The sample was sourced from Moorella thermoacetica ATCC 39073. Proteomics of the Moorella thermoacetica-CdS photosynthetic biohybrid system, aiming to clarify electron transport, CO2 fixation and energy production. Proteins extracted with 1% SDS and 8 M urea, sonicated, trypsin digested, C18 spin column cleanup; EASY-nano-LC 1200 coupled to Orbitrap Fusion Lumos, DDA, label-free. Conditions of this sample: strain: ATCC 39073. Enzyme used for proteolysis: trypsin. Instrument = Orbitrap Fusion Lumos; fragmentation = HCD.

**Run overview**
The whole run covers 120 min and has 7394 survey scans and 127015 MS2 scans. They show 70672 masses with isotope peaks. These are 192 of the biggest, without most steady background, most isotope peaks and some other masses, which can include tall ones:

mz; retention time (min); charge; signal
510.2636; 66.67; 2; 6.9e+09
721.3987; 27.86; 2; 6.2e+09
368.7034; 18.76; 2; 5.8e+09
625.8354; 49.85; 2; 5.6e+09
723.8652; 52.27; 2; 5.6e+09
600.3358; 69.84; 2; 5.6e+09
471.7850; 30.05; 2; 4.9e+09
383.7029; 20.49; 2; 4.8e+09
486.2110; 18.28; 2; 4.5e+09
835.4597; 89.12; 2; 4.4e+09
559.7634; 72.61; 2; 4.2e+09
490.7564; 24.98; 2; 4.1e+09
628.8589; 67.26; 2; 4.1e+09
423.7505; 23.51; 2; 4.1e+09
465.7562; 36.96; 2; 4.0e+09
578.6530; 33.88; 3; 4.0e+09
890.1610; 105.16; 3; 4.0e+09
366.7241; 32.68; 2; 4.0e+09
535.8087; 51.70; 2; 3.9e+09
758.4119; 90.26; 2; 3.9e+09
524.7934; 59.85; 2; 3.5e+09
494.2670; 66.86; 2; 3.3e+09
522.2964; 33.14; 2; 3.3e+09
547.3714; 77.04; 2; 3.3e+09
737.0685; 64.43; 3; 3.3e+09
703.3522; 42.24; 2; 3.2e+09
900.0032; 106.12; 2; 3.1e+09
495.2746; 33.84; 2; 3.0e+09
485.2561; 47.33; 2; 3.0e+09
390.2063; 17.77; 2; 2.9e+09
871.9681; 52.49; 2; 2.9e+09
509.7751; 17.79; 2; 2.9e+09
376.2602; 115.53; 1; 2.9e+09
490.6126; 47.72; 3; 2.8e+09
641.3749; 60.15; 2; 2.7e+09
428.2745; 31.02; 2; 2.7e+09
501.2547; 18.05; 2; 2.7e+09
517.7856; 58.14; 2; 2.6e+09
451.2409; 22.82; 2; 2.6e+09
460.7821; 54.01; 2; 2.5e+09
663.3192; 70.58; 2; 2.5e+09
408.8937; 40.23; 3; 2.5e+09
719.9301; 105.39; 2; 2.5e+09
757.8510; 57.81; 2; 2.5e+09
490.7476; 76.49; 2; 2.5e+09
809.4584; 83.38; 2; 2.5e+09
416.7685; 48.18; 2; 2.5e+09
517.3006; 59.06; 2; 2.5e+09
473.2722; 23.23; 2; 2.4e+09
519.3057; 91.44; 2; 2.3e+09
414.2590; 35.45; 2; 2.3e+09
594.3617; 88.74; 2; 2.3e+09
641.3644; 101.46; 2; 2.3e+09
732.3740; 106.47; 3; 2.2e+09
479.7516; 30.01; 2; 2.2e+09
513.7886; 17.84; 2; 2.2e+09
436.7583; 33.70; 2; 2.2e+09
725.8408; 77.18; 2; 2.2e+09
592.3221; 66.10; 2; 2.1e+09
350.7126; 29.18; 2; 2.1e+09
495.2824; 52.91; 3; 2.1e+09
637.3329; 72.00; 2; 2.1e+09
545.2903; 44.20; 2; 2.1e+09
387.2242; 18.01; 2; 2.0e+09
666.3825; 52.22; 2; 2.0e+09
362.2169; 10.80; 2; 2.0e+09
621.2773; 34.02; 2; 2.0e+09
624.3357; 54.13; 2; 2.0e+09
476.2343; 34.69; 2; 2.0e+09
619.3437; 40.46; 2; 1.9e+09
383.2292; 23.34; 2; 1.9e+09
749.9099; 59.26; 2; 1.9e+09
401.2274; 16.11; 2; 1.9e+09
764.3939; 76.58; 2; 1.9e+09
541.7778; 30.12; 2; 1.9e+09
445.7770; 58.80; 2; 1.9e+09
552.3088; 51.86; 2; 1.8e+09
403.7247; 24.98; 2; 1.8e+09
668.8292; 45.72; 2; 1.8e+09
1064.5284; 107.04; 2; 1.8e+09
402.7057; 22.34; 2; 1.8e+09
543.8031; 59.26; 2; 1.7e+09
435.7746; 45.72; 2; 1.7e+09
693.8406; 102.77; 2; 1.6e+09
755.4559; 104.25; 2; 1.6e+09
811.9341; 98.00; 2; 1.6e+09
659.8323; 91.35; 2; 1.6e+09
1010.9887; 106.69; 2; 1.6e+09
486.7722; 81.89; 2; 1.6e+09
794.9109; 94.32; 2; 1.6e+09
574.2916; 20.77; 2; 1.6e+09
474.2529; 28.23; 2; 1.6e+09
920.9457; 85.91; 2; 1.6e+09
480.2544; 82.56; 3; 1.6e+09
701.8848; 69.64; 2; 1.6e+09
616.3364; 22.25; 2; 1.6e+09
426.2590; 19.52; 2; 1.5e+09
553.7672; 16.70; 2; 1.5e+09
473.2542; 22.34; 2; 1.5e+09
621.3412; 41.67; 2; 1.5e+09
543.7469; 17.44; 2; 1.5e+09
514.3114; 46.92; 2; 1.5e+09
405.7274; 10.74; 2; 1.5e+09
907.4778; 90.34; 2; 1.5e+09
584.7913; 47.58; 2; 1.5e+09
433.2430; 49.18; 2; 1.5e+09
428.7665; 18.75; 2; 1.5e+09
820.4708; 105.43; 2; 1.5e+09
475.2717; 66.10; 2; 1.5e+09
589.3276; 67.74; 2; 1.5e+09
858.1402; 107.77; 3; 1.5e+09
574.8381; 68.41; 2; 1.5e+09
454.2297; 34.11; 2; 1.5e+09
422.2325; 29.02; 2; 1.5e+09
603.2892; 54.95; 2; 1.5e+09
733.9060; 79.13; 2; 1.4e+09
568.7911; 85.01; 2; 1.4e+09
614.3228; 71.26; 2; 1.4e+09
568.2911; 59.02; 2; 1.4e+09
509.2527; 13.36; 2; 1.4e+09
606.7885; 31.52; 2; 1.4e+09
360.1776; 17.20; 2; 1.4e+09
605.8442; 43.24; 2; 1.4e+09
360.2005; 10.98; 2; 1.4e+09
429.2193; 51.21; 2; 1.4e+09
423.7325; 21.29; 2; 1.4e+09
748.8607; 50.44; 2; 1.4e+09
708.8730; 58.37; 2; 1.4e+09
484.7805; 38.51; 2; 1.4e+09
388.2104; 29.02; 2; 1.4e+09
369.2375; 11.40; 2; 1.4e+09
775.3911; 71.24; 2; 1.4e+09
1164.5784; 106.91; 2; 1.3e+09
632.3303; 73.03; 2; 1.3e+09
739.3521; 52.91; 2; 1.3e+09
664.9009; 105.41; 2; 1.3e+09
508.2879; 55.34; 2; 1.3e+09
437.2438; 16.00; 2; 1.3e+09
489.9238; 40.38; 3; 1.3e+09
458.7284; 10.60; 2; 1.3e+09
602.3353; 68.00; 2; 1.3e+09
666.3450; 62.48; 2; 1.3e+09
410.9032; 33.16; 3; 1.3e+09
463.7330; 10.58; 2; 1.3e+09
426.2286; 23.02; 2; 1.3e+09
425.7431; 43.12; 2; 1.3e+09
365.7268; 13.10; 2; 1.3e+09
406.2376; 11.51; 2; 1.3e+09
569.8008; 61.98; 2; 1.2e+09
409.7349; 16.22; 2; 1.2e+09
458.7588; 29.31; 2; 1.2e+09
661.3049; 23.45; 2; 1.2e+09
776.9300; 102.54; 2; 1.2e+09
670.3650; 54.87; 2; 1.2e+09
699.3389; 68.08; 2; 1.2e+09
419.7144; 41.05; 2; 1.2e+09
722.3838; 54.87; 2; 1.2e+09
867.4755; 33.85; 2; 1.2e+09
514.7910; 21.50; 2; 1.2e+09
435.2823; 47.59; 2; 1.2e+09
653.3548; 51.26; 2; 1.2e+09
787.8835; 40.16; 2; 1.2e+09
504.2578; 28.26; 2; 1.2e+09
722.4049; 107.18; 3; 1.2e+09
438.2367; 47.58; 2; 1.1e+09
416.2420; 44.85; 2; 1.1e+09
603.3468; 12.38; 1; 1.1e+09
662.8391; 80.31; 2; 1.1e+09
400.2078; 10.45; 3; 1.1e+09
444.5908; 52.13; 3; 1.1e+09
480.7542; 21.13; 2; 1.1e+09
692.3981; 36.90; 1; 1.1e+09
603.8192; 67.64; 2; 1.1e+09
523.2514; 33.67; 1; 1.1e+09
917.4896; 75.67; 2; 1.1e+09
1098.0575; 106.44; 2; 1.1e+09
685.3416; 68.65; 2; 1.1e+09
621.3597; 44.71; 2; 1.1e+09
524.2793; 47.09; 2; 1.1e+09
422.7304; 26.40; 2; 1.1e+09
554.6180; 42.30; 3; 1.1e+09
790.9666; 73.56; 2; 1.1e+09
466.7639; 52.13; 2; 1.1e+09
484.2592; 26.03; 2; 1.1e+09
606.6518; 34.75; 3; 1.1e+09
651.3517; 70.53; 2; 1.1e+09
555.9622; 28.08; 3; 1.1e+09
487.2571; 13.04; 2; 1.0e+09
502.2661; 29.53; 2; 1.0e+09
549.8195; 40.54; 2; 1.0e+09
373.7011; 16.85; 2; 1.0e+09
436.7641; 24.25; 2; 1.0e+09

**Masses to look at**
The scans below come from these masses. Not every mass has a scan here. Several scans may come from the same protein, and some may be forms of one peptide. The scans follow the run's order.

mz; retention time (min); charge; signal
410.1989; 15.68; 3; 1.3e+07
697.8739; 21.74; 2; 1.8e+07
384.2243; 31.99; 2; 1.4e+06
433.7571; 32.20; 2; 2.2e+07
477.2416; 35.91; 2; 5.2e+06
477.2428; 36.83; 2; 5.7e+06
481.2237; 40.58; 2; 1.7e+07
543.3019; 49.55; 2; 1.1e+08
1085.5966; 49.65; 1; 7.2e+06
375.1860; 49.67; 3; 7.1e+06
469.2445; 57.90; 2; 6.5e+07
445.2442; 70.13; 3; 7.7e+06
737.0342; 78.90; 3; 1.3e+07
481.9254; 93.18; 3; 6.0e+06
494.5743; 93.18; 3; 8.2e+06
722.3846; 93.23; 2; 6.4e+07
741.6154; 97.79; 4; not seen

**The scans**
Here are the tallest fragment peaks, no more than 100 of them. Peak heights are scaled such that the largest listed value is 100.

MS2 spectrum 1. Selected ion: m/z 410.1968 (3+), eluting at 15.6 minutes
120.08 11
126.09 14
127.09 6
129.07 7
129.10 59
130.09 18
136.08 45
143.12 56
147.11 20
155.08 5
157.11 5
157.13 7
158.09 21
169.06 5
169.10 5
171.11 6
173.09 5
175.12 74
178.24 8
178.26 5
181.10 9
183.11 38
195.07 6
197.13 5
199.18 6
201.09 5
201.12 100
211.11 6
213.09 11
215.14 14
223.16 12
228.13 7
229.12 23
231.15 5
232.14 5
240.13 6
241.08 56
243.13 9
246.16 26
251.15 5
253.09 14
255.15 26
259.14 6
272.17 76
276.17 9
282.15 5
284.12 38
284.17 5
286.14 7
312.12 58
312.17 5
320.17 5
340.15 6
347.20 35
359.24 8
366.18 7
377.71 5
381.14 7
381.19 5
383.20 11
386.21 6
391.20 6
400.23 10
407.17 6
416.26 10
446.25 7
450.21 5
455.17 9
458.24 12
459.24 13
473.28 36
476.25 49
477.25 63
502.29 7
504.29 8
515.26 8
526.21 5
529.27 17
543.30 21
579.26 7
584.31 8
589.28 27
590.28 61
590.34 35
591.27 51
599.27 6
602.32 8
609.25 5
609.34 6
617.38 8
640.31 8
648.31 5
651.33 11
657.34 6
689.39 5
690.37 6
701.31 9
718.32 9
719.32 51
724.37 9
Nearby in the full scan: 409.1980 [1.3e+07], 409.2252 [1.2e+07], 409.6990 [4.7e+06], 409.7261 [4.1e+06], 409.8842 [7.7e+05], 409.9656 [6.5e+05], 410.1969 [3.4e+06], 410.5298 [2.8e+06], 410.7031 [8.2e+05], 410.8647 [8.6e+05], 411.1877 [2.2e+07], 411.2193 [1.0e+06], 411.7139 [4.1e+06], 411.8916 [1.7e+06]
Assignment: AMHDATEGGLAR (90%)
Ions assigned: y1-H2O at 157.11, y1-NH3 at 158.09, y1 at 175.12, y2 at 246.16, b3 at 340.15, y3 at 359.24, b8 2+ at 407.17, y4 at 416.26, b4 at 455.17, y5 at 473.28, b5 at 526.21, y6-H2O at 584.31, y6 at 602.32, b6-H2O at 609.25

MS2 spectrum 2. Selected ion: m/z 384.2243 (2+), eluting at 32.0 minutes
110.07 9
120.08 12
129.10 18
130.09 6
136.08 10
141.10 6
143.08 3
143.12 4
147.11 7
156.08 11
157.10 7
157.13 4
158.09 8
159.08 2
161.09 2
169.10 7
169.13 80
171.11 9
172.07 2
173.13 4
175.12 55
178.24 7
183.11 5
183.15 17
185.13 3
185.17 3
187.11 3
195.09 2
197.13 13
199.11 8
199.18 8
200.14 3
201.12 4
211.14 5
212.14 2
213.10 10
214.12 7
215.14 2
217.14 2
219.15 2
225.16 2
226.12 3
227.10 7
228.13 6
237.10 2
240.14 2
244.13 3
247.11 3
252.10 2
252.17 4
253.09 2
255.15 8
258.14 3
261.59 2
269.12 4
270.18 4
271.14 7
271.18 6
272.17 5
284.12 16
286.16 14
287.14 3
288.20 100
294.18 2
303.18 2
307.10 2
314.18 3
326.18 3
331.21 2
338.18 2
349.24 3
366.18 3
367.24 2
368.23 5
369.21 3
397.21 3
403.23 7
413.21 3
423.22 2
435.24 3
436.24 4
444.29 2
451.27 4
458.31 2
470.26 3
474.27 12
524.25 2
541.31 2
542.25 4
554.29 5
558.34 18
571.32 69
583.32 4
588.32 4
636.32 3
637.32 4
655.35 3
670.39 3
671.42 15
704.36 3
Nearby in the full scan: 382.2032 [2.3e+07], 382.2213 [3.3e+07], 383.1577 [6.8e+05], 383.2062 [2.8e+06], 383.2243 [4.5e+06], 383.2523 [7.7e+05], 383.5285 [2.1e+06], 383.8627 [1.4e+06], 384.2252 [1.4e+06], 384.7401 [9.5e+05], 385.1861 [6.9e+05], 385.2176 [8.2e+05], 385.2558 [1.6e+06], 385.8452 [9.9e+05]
Assignment: PVPADIR (99%)
Ions assigned: internal PA-CO at 141.10, y1-NH3 at 158.09, internal PA at 169.10, a2 at 169.13, y1 at 175.12, b2 at 197.13, y2-NH3 at 271.18, internal PAD at 284.12, y5 2+ at 286.16, y2 at 288.20, b3 at 294.18, internal PADI at 397.21, y3 at 403.23, y4 at 474.27, y5-NH3 at 554.29, y5 at 571.32, y6 at 670.39

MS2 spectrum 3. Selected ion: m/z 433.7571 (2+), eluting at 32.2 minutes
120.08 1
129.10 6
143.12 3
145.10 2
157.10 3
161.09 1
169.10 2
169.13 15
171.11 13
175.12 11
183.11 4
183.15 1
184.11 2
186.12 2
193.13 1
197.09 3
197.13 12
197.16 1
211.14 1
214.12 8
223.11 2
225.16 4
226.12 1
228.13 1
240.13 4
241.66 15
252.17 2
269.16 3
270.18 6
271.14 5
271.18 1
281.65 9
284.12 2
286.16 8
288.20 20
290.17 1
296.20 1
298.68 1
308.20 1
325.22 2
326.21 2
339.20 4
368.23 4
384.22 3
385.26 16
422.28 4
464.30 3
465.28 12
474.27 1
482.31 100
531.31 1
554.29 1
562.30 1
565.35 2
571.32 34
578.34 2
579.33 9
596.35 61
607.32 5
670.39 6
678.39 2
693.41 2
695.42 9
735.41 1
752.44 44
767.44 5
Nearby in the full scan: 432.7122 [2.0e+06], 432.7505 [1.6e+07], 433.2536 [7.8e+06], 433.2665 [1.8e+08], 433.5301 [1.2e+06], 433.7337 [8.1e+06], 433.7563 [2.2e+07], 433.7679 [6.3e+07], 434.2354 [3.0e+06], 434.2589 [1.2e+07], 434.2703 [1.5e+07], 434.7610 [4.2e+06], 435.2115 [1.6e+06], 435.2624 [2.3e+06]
Compared with scan 2, the neutral mass is about 99.07 Da heavier. Recurring here: scan 2's y1, y2, y4, y5, y5 2+ and y6. Moved by the same mass: scan 2's b2 to 296.20 (b3 here).
Assignment: VPVPADIR (99%)
Ions assigned: a2 at 169.13, y1 at 175.12, b2 at 197.13, y2-NH3 at 271.18, internal PAD at 284.12, y5 2+ at 286.16, y2 at 288.20, b3 at 296.20, y7 2+ at 384.22, y4 at 474.27, y5-NH3 at 554.29, y5 at 571.32, y6 at 670.39, y7 at 767.44
Apparently also in the isolation window: LGVNPPIR, charge 2, m/z 433.27; its peaks: b2 at 171.11, b3 at 270.18, y3 at 385.26, y4 at 482.31, y5 at 596.35, y6 at 695.42, y7 at 752.44

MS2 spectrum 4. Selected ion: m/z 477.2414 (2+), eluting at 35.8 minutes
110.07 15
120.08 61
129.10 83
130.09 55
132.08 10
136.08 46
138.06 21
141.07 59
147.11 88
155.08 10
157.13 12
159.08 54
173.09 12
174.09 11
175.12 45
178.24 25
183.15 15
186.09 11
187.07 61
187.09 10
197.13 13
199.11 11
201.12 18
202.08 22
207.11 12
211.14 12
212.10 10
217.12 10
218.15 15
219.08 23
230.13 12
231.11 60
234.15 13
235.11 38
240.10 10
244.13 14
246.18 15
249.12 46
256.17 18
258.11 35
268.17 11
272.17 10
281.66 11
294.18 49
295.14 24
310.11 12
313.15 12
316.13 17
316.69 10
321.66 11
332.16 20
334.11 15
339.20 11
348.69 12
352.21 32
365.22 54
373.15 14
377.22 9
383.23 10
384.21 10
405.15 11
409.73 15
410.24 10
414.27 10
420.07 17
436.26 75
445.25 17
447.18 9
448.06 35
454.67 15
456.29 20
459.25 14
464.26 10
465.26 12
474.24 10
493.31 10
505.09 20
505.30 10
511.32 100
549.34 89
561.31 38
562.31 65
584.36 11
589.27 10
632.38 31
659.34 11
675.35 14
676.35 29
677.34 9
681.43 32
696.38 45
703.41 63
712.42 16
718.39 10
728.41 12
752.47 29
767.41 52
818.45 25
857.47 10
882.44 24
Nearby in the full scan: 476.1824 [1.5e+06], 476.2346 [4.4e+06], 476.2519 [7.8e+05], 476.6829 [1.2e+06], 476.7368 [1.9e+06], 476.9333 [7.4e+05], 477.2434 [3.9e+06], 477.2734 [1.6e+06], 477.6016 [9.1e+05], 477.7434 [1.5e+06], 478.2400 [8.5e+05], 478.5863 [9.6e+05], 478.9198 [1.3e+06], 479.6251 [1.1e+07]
Assignment: ADAM(ox)LAAFK (99%)
Ions assigned: immonium F at 120.08, y1-H2O at 129.10, y1-NH3 at 130.09, y1 at 147.11, a2 at 159.08, b2 at 187.07, b3-H2O at 240.10, internal LAA at 256.17, b3 at 258.11, y2 at 294.18, y6-CH4SO 2+ at 316.69, internal AM(ox)L at 332.16, internal DAM(ox) at 334.11, y6 2+ at 348.69, y7-CH4SO 2+ at 352.21, y3 at 365.22, y7 2+ at 384.21, b4 at 405.15, y4 at 436.26, precursor-CH4SO 2+ at 445.25, y5 at 549.34, b6 at 589.27, y6-CH4SO at 632.38, y6 at 696.38, y7-CH4SO at 703.41, y7 at 767.41, y8-CH4SO at 818.45, y8 at 882.44
Apparently also in the isolation window: EFNPSMVK, charge 2, m/z 476.23; its peaks: y2 at 246.18, y3 at 377.22, y4 at 464.26, y5 at 561.31, y6 at 675.35

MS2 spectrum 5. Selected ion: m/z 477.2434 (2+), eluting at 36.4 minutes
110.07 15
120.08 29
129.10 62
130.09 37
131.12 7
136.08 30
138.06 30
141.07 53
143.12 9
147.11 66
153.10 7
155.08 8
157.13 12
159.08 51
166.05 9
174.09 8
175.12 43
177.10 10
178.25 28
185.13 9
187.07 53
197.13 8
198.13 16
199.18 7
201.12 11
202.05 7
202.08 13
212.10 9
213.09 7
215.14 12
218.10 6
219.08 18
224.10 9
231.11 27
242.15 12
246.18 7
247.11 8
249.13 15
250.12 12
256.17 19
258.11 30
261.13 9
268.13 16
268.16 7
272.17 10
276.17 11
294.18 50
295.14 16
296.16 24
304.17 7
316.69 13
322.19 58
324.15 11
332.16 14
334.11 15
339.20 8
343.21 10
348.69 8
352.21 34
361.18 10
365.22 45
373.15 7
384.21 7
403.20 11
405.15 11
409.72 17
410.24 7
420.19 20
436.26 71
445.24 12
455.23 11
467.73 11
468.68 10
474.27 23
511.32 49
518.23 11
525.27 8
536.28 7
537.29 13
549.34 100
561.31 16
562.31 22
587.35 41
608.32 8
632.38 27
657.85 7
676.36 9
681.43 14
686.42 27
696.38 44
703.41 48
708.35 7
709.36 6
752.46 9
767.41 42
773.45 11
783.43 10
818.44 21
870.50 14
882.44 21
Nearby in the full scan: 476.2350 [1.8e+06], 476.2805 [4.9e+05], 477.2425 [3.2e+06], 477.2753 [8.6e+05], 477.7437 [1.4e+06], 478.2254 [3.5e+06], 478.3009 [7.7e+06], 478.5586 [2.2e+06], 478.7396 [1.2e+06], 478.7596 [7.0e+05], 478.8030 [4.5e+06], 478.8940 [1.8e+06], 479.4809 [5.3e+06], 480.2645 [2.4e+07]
The same precursor as scan 4. Shared peaks include that scan's y3, y4, y5, y6, y6 2+, y7, y7 2+ and y8.
Assignment: ADAM(ox)LAAFK (99%)
Ions assigned: immonium F at 120.08, y1-H2O at 129.10, y1-NH3 at 130.09, y1 at 147.11, a2 at 159.08, b2 at 187.07, internal LAA at 256.17, b3 at 258.11, y2-H2O at 276.17, y2 at 294.18, y6-CH4SO 2+ at 316.69, internal AM(ox)L at 332.16, internal DAM(ox) at 334.11, y6 2+ at 348.69, y7-CH4SO 2+ at 352.21, y3 at 365.22, y7 2+ at 384.21, internal AM(ox)LA at 403.20, b4 at 405.15, y4 at 436.26, precursor-CH4SO 2+ at 445.24, b5 at 518.23, y5 at 549.34, y6-CH4SO at 632.38, y6 at 696.38, y7-CH4SO at 703.41, y7 at 767.41, y8-CH4SO at 818.44, y8 at 882.44

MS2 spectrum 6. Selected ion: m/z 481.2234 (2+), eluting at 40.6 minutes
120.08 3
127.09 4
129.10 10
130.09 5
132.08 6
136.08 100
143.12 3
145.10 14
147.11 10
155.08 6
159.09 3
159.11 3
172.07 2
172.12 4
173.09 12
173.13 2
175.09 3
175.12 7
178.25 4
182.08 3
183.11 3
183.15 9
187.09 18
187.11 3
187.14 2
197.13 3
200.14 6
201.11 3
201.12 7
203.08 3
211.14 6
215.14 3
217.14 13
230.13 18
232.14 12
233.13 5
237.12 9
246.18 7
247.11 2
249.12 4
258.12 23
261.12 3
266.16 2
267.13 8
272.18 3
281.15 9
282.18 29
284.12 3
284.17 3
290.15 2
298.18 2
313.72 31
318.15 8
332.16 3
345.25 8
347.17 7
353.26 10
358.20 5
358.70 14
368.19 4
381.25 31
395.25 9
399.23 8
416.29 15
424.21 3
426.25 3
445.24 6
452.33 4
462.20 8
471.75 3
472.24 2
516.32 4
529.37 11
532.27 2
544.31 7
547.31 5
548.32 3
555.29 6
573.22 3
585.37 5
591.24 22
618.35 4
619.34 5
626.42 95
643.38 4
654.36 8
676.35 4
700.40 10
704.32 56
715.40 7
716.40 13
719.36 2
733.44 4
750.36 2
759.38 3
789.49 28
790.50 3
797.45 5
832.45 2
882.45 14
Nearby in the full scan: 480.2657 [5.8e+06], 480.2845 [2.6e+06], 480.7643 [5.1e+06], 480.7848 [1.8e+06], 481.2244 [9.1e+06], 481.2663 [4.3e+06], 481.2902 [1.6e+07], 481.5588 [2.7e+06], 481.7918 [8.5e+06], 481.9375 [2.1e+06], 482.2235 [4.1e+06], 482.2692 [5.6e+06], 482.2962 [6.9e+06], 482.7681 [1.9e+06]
Assignment: AWLEDDGR (99%)
Ions assigned: immonium W at 159.09, y1 at 175.12, a2 at 230.13, y2 at 232.14, b2 at 258.12, y3 at 347.17, y4 at 462.20, y5-H2O at 573.22, y5 at 591.24, y6 at 704.32
Apparently also in the isolation window: ATYPIAVVK, charge 2, m/z 481.29; its peaks: y1 at 147.11, b2 at 173.09, y2 at 246.18, y3 at 345.25, y4 at 416.29, y5 at 529.37, y6 at 626.42, b7 at 716.40, y7 at 789.49

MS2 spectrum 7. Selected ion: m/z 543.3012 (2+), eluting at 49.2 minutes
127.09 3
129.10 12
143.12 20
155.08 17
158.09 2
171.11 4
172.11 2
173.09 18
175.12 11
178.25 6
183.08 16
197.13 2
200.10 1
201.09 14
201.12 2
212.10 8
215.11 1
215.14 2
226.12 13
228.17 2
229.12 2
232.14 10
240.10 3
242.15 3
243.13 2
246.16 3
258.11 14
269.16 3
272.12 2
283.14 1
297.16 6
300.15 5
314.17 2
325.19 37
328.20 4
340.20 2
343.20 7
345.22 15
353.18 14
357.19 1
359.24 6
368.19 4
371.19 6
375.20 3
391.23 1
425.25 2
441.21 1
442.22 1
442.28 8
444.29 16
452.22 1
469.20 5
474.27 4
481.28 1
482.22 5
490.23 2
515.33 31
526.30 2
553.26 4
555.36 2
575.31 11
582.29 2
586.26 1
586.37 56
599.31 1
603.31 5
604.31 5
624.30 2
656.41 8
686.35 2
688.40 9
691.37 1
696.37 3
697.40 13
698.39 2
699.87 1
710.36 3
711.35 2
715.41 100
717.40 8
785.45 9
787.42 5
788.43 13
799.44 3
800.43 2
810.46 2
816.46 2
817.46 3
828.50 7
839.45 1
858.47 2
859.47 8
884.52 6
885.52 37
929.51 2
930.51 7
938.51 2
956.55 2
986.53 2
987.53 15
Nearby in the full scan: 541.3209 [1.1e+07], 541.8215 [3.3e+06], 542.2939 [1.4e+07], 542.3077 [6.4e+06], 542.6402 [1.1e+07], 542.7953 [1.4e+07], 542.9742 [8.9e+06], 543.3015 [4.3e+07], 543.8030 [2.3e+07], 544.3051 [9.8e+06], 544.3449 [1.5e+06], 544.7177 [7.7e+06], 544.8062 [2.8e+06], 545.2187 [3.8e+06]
Assignment: EAGIEAAVIGR (99%)
Ions assigned: internal GI-CO at 143.12, y1-NH3 at 158.09, internal GI at 171.11, a2 at 173.09, y1 at 175.12, b2-H2O at 183.08, b2 at 201.09, y2-NH3 at 215.11, internal IE-CO at 215.14, y2 at 232.14, b3-H2O at 240.10, internal AGI at 242.15, internal IE at 243.13, b3 at 258.11, internal EAA at 272.12, internal GIE at 300.15, internal IEA at 314.17, y3-NH3 at 328.20, a4 at 343.20, y3 at 345.22, b4-H2O at 353.18, b4 at 371.19, y4 at 444.29, b5-H2O at 482.22, y5 at 515.33, b6-H2O at 553.26, y6 at 586.37, b7-H2O at 624.30, y7-H2O at 697.40, y7-NH3 at 698.39, y7 at 715.41, y8 at 828.50, y9 at 885.52, y10 at 956.55
Apparently also in the isolation window: VKPGAGGEIQLTDALR, charge 3, m/z 542.31; its peaks: b2 at 228.17, y3 at 359.24, y4 at 474.27, y5 at 575.31, y6 at 688.40, b8 at 696.37, y7 at 816.46

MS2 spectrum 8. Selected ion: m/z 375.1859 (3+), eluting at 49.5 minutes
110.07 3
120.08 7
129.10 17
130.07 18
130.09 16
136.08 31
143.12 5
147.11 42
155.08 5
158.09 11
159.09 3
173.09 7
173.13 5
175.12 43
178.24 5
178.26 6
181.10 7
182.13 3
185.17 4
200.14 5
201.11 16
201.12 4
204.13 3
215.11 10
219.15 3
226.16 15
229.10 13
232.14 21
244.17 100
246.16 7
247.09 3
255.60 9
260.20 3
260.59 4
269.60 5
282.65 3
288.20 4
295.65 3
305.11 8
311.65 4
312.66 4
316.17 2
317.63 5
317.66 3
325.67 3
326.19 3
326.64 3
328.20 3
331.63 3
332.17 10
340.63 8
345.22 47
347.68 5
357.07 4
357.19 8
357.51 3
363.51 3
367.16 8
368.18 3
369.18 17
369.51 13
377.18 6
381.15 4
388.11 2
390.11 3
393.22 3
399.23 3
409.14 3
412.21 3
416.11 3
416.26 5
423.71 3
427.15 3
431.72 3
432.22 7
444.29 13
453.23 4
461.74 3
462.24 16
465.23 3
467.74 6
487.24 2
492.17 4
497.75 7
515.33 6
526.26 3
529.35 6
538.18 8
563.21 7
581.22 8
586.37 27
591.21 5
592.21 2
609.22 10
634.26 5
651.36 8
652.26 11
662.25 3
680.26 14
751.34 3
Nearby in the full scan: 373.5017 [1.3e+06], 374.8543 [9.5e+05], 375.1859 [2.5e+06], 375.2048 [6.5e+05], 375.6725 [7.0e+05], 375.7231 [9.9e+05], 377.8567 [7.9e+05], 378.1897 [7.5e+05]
Compared with scan 7, the neutral mass is about 37.95 Da heavier. Recurring here: scan 7's y1, y2, y3, y4, y5 and y6.
Assignment: EAGIEAAVIGR, carrying a calcium ion in place of two protons (+37.947 Da) at an undetermined site (90%)
Ions assigned: y1-NH3 at 158.09, a2 at 173.09, y1 at 175.12, y2-NH3 at 215.11, y2 at 232.14, y3-NH3 at 328.20, y10 3+ at 332.17, y3 at 345.22, precursor-H2O 3+ at 369.18, precursor-NH3 3+ at 369.51, y7 2+ at 377.18, internal AGIE(ca) at 409.14, y4 at 444.29, y9-H2O 2+ at 453.23, y9 2+ at 462.24, y10 2+ at 497.75, y5 at 515.33, b5 at 538.18, a6 at 581.22, y6 at 586.37, b6-H2O at 591.21, b6 at 609.22, a7 at 652.26, b7-H2O at 662.25, b7 at 680.26

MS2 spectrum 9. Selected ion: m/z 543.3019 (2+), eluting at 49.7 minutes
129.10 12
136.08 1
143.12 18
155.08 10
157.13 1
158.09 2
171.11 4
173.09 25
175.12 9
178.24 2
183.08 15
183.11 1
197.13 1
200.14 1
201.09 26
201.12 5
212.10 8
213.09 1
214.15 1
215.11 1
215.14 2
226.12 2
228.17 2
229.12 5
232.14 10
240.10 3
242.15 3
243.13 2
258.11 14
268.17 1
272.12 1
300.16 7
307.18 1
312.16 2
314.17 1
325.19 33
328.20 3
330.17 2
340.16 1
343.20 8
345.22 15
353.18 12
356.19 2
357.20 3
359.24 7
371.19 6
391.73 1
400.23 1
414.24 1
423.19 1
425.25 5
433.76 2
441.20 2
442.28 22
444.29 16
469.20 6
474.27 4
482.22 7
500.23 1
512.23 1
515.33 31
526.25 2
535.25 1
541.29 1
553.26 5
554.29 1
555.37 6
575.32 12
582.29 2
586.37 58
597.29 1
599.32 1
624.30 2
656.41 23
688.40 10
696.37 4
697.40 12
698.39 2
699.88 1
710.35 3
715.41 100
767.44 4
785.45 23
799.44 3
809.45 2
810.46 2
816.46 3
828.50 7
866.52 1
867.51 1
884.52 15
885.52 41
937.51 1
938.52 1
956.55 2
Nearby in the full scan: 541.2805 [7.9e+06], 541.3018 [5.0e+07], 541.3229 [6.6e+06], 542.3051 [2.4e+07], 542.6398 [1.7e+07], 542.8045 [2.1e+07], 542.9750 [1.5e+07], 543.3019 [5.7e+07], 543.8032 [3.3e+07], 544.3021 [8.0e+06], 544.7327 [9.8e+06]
The same precursor as scan 7 and at about the same time. The peaks in common include that scan's y3, y4, y5, y6, y7, y8, y9 and y10.
Assignment: EAGIEAAVIGR (99%)
Ions assigned: internal GI-CO at 143.12, y1-NH3 at 158.09, internal GI at 171.11, a2 at 173.09, y1 at 175.12, b2-H2O at 183.08, b2 at 201.09, y2-NH3 at 215.11, internal IE-CO at 215.14, y2 at 232.14, b3-H2O at 240.10, internal AGI at 242.15, internal IE at 243.13, b3 at 258.11, internal EAA at 272.12, internal GIE at 300.16, internal IEA at 314.17, y3-NH3 at 328.20, a4 at 343.20, y3 at 345.22, b4-H2O at 353.18, b4 at 371.19, y4 at 444.29, b5-H2O at 482.22, b5 at 500.23, y5 at 515.33, b6-H2O at 553.26, y6 at 586.37, b7-H2O at 624.30, y7-H2O at 697.40, y7-NH3 at 698.39, y7 at 715.41, y8 at 828.50, y9-H2O at 867.51, y9 at 885.52, y10 at 956.55
Apparently also in the isolation window: VKPGAGGEIQLTDALR, charge 3, m/z 542.31; its peaks: b2 at 228.17, y3 at 359.24, y4 at 474.27, y5 at 575.32, y6 at 688.40, b8 at 696.37, b9 at 809.45, y7 at 816.46, b10 at 937.51

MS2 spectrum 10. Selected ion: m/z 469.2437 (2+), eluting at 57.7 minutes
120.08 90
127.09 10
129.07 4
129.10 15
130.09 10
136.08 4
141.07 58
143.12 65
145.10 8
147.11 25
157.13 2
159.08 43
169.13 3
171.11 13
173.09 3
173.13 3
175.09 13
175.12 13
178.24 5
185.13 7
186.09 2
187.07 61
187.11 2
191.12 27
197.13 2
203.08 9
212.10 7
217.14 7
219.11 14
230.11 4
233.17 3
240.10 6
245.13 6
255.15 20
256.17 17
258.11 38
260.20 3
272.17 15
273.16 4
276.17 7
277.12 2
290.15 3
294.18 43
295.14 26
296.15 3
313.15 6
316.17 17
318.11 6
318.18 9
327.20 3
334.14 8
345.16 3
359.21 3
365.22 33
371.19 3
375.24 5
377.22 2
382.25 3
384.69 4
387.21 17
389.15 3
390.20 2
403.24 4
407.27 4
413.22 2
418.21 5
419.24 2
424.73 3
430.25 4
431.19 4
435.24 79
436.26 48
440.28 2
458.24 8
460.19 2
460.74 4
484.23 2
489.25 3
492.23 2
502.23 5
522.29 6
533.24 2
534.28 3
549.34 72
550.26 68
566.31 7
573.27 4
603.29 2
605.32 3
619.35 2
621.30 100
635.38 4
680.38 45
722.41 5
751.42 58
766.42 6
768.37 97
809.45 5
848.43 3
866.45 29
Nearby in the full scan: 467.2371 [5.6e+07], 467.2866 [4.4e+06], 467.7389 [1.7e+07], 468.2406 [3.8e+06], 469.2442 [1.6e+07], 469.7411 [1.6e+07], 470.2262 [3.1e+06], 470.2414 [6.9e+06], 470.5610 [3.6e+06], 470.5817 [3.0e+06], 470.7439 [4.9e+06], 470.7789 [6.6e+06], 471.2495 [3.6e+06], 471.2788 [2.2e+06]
Against scan 4, the neutral mass is about 16.00 Da lighter. The peaks in common include scan 4's b2, b3, y1, y2, y3, y4 and y5. Shifted by that mass: that scan's b4 to 389.15, b6 to 573.27, y6 to 680.38, y7 to 751.42, y8 to 866.45.
Assignment: ADAMLAAFK (99%)
Ions assigned: immonium F at 120.08, y1-H2O at 129.10, y1-NH3 at 130.09, y1 at 147.11, internal LA-CO at 157.13, a2 at 159.08, internal AM-CO at 175.09, internal LA at 185.13, b2 at 187.07, internal AF-CO at 191.12, internal AM at 203.08, internal ML-CO at 217.14, internal AF at 219.11, a3 at 230.11, b3-H2O at 240.10, internal ML at 245.13, internal LAA at 256.17, b3 at 258.11, y2-H2O at 276.17, internal AAF at 290.15, y2 at 294.18, internal AML at 316.17, internal DAM at 318.11, y3 at 365.22, internal AMLA at 387.21, b4 at 389.15, internal LAAF at 403.24, y4 at 436.26, b5-H2O at 484.23, b5 at 502.23, y5 at 549.34, b6 at 573.27, y6 at 680.38, y7 at 751.42, y8-H2O at 848.43, y8 at 866.45
Apparently also in the isolation window: GLFADYPR, charge 2, m/z 469.74; its peaks: b2 at 171.11, y1 at 175.12, y2 at 272.17, b3 at 318.18, y3 at 435.24, y4 at 550.26, y5 at 621.30, y6 at 768.37

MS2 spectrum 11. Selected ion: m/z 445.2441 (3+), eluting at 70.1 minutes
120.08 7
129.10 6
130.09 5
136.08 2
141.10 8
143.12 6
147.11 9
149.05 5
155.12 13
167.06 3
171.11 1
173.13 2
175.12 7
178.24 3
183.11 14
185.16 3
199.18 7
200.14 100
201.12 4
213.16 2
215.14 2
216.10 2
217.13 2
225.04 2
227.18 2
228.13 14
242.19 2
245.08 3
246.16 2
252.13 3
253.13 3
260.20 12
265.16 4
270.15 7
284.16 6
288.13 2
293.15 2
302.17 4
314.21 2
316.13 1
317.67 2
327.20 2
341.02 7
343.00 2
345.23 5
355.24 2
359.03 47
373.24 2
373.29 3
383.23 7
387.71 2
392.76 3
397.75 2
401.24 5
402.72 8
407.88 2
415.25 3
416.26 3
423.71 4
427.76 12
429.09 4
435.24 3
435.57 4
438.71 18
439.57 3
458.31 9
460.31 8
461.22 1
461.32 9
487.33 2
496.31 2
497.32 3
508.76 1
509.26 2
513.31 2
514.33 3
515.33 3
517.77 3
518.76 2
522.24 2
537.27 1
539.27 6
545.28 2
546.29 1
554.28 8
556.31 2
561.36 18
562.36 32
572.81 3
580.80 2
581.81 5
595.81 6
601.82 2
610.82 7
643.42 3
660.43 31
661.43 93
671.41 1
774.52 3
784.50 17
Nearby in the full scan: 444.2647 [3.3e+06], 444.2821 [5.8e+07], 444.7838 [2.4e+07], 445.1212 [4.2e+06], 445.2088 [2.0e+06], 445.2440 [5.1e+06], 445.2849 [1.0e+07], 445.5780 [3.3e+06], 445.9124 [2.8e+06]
Assignment: LLAAGISPDLVAR and a calcium ion in place of two protons (+37.947 Da), position not fixed by the fragments (40%)
Ions assigned: y1 at 175.12, a2 at 199.18, b2 at 227.18, y2 at 246.16, y3 at 345.23, precursor-NH3 3+ at 439.57, y4 at 458.31, y10 2+ at 518.76, y11-H2O 2+ at 545.28, y11 2+ at 554.28, y12-H2O 2+ at 601.82, y12 2+ at 610.82

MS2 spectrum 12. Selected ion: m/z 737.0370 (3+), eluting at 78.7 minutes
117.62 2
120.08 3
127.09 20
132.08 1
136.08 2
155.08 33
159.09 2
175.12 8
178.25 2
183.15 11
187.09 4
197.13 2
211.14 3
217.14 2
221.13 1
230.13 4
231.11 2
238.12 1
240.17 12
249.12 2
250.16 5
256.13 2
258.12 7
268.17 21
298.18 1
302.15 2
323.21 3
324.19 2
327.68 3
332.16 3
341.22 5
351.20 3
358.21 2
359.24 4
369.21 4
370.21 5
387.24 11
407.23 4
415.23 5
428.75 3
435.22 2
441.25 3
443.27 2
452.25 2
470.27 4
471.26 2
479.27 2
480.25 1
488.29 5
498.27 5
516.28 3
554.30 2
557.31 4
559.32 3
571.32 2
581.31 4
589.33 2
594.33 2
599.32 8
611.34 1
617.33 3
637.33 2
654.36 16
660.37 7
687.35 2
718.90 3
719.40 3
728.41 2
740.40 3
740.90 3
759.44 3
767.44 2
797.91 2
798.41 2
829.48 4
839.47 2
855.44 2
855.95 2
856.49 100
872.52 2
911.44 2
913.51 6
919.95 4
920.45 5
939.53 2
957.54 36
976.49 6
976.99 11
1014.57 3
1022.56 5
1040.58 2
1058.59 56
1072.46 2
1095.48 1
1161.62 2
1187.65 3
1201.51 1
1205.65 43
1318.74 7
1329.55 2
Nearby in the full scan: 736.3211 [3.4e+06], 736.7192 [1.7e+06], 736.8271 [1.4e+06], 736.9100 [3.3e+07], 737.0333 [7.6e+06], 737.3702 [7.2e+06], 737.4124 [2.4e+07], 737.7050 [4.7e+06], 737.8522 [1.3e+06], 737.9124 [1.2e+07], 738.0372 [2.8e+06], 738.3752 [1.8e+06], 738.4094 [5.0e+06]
Assignment: AWLEDDGREEQLLPPAVDR (90%)
Ions assigned: immonium W at 159.09, y1 at 175.12, a2 at 230.13, b2 at 258.12, y6 2+ at 327.68, y5 at 557.31, y6-NH3 at 637.33, y6 at 654.36, y13 2+ at 740.40, y13 2+ isotope at 740.90, y7 at 767.44, y14 2+ at 797.91, y14 2+ isotope at 798.41, y15 2+ at 855.44, y16-NH3 2+ at 911.44, y16 2+ at 919.95, y16 2+ isotope at 920.45, y17 2+ at 976.49, y17 2+ isotope at 976.99, b9 at 1072.46, b10 at 1201.51
Apparently also in the isolation window: GPIFTTPVTAELAR, charge 2, m/z 736.91; its peaks: b2 at 155.08, b3 at 268.17, y3 at 359.24, b4 at 415.23, y4 at 488.29, b5 at 516.28, y5 at 559.32, b6 at 617.33, y6 at 660.37, y7 at 759.44, y8 at 856.49, y9 at 957.54, y10 at 1058.59, y11 at 1205.65, y12 at 1318.74

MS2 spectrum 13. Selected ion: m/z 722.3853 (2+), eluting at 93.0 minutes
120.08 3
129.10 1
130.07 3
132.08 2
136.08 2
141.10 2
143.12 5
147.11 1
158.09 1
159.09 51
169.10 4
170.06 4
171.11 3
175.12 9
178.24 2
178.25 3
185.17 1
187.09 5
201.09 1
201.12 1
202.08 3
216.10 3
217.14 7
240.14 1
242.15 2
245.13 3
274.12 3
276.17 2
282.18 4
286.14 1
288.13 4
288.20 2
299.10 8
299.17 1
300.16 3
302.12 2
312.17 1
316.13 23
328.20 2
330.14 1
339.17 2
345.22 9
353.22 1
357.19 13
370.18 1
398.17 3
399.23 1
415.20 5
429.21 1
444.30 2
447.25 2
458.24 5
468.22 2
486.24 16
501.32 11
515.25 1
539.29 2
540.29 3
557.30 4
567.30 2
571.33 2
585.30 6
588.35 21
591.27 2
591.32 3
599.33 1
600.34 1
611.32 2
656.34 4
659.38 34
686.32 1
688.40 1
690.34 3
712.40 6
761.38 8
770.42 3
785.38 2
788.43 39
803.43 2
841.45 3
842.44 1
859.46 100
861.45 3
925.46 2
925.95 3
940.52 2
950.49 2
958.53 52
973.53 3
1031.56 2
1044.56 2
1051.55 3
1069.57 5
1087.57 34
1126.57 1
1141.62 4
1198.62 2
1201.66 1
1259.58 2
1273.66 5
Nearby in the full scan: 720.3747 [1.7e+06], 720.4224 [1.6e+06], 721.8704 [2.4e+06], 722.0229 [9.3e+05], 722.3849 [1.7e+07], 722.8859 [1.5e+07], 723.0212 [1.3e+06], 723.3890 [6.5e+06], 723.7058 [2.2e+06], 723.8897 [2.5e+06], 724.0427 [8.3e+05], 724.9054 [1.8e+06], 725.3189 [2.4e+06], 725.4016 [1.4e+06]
Assignment: GLWEVAEASGVGLR (99%)
Ions assigned: a2 at 143.12, y1-NH3 at 158.09, immonium W at 159.09, b2 at 171.11, y1 at 175.12, internal AE at 201.09, internal WE-CO at 288.13, y2 at 288.20, internal EVA at 300.16, internal WE at 316.13, y3-NH3 at 328.20, y3 at 345.22, b3 at 357.19, internal WEV at 415.20, internal LWE at 429.21, y4 at 444.30, a4 at 458.24, b4-H2O at 468.22, b4 at 486.24, y5 at 501.32, b5-H2O at 567.30, y6-NH3 at 571.33, b5 at 585.30, y6 at 588.35, b6 at 656.34, y7 at 659.38, y8-H2O at 770.42, b7 at 785.38, y8 at 788.43, y9-H2O at 841.45, y9-NH3 at 842.44, y9 at 859.46, y10-H2O at 940.52, y10 at 958.53, y11-H2O at 1069.57, y11 at 1087.57, y12 at 1273.66

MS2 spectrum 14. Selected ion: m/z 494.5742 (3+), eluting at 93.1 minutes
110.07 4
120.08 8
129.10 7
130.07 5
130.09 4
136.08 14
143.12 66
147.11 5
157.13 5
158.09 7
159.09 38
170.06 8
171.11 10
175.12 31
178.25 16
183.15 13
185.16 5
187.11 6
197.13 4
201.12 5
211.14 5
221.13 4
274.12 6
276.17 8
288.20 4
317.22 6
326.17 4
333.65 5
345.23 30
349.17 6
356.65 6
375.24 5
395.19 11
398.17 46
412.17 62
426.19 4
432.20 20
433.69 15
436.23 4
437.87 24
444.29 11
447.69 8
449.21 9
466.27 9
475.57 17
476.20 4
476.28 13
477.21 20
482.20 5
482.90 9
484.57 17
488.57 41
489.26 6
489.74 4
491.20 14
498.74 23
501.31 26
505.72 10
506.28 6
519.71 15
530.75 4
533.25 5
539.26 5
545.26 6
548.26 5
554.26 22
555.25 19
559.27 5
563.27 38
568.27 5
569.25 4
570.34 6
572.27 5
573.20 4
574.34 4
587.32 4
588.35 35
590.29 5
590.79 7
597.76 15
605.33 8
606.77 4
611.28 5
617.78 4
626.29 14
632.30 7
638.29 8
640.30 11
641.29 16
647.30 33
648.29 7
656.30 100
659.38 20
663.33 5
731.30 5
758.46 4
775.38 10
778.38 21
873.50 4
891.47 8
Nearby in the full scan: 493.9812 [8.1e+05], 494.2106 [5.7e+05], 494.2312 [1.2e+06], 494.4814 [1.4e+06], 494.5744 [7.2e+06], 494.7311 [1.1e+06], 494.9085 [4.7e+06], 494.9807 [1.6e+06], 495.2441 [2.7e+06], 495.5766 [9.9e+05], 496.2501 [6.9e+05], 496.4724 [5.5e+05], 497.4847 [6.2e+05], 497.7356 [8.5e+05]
Relative to scan 13, this peptide measures about 37.94 Da heavier. Recurring here: that scan's b2, y1, y2, y3, y4, y5, y6 and y7.
Assignment: GLWEVAEASGVGLR with a calcium ion in place of two protons (+37.947 Da); the site is not settled (90%)
Ions assigned: a2 at 143.12, y1-NH3 at 158.09, immonium W at 159.09, b2 at 171.11, y1 at 175.12, y2 at 288.20, y3 at 345.23, y12 3+ at 437.87, y4 at 444.29, y9 2+ at 449.21, y13 3+ at 475.57, precursor-H2O 3+ at 488.57, y10-H2O 2+ at 489.74, y10 2+ at 498.74, y5 at 501.31, y11-H2O 2+ at 554.26, y11 2+ at 563.27, y6-H2O at 570.34, y6 at 588.35, y12-H2O 2+ at 647.30, y12 2+ at 656.30, y7 at 659.38

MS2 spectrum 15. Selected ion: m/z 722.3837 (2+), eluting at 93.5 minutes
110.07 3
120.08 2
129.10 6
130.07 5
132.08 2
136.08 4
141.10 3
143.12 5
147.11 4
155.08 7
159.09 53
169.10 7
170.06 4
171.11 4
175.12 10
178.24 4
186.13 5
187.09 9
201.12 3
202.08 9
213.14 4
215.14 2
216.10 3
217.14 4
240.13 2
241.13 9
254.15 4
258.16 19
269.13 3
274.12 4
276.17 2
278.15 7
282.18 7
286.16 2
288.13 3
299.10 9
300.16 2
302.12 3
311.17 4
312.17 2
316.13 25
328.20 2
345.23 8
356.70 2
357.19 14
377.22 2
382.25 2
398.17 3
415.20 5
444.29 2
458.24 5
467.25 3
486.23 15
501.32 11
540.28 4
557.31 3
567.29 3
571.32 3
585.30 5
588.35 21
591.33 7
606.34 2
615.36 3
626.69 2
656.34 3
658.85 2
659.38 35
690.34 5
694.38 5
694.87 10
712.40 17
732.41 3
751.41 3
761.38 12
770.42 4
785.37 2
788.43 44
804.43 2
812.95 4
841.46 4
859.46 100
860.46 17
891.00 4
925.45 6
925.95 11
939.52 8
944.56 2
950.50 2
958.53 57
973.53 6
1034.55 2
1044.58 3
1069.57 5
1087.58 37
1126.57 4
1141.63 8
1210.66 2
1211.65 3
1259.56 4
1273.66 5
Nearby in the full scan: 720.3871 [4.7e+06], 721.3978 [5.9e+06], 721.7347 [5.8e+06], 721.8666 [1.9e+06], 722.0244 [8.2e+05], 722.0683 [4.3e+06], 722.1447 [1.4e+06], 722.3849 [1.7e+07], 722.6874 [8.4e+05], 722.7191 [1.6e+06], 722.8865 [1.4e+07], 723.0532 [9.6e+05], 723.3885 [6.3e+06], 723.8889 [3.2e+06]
The same precursor as scan 13. Recurring here: that scan's y5, y6, y7, y8, y9, y10, y11 and y12.
Assignment: GLWEVAEASGVGLR (99%)
Ions assigned: a2 at 143.12, immonium W at 159.09, b2 at 171.11, y1 at 175.12, internal WE-CO at 288.13, internal WE at 316.13, y3-NH3 at 328.20, y3 at 345.23, b3 at 357.19, internal WEV at 415.20, y4 at 444.29, a4 at 458.24, b4 at 486.23, y5 at 501.32, a5 at 557.31, b5-H2O at 567.29, y6-NH3 at 571.32, b5 at 585.30, y6 at 588.35, b6 at 656.34, y7 at 659.38, y8-H2O at 770.42, y8 at 788.43, y9-H2O at 841.46, y9 at 859.46, b9-H2O at 925.45, y10 at 958.53, y11-H2O at 1069.57, y11 at 1087.58, y12 at 1273.66
Apparently also in the isolation window: DWPALVAVGEETR, charge 2, m/z 721.87; its peaks: y2 at 276.17, b2 at 302.12, y6 at 690.34, y7 at 761.38, y9 at 973.53, y11 at 1141.63

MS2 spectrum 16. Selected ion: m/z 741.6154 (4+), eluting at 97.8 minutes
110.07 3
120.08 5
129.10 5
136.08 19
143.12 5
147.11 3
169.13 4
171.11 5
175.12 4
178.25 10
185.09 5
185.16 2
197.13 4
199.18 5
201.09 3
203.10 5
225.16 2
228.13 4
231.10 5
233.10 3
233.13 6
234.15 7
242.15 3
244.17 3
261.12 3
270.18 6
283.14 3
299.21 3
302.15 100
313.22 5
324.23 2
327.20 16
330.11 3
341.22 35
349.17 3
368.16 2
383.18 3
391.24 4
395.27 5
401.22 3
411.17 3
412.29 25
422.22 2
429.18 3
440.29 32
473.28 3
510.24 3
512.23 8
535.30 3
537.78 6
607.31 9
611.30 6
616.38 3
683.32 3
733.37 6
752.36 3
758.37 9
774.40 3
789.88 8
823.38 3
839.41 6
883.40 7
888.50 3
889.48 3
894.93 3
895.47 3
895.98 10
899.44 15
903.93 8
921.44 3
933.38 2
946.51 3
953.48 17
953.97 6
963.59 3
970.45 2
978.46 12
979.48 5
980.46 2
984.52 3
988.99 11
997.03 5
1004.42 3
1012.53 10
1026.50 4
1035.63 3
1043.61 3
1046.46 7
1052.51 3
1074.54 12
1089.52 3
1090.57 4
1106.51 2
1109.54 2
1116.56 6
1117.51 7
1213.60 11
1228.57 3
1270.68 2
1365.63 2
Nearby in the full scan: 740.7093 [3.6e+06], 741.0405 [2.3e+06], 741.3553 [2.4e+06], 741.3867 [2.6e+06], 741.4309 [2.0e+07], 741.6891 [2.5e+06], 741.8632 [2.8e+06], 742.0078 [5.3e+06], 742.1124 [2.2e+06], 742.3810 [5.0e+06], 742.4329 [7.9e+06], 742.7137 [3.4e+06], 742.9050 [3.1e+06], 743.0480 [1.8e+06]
Assignment: EMSVVAEAGIAVEVGGVHAMHDATEGGLAR (90%)
Ions assigned: immonium H at 110.07, y1 at 175.12, a2 at 233.10, b3-H2O at 330.11, b4-H2O at 429.18, y5 at 473.28, y13 2+ at 683.32, y15-H2O 2+ at 752.36, y8 at 774.40, y16 2+ at 789.88, y17 2+ at 839.41, y18-H2O 2+ at 894.93, y18 2+ at 903.93, y19 2+ at 953.48, y20-NH3 2+ at 980.46, y20 2+ at 988.99, y10 at 1026.50, y23 2+ at 1109.54, y12 at 1228.57, y13 at 1365.63
Apparently also in the isolation window: IIGDHTDMYAQGYFVYDSK, charge 3, m/z 741.67; its peaks: y1 at 147.11, y2 at 234.15, y3 at 349.17, y4 at 512.23, y5 at 611.30, y6 at 758.37, b8 at 883.40, y7 at 921.44, y8 at 978.46, b9 at 1046.46, y9 at 1106.51

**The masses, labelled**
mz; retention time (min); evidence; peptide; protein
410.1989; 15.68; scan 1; AMHDATEGGLAR; AIR synthase related protein-like protein (Q2RKM3)
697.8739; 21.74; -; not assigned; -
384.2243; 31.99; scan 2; PVPADIR; AIR synthase related protein-like protein (Q2RKM3)
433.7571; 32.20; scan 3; VPVPADIR; AIR synthase related protein-like protein (Q2RKM3)
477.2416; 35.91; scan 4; ADAM(ox)LAAFK; AIR synthase related protein-like protein (Q2RKM3)
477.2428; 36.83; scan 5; ADAM(ox)LAAFK; AIR synthase related protein-like protein (Q2RKM3)
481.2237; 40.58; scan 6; AWLEDDGR; AIR synthase related protein-like protein (Q2RKM3)
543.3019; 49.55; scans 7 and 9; EAGIEAAVIGR; AIR synthase related protein-like protein (Q2RKM3)
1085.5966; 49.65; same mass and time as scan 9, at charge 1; EAGIEAAVIGR; AIR synthase related protein-like protein (Q2RKM3)
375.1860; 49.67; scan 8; EAGIEAAVIGR + a calcium ion in place of two protons (+37.947 Da) (site open); AIR synthase related protein-like protein (Q2RKM3)
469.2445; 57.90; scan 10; ADAMLAAFK; AIR synthase related protein-like protein (Q2RKM3)
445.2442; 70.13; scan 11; LLAAGISPDLVAR and a calcium ion in place of two protons (+37.947 Da), position not fixed by the fragments (only a guess); AIR synthase related protein-like protein (Q2RKM3), if the peptide is right
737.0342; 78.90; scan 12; AWLEDDGREEQLLPPAVDR; AIR synthase related protein-like protein (Q2RKM3)
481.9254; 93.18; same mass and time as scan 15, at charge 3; GLWEVAEASGVGLR; AIR synthase related protein-like protein (Q2RKM3)
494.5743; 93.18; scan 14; GLWEVAEASGVGLR plus a calcium ion in place of two protons (+37.947 Da), site not determined; AIR synthase related protein-like protein (Q2RKM3)
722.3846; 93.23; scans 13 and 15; GLWEVAEASGVGLR; AIR synthase related protein-like protein (Q2RKM3)
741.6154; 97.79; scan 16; EMSVVAEAGIAVEVGGVHAMHDATEGGLAR; AIR synthase related protein-like protein (Q2RKM3)

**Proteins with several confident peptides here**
- Scans 1, 2, 3, 4, 5, 6, 7, 8, 9, 10, 12, 13, 14, 15 and 16: 9 peptides of AIR synthase related protein-like protein (Moth_0697, Q2RKM3). These scans cover residues 199-242, 248-255, 283-302 and 311-329 of its 528 residues. Scan 11 may belong here too.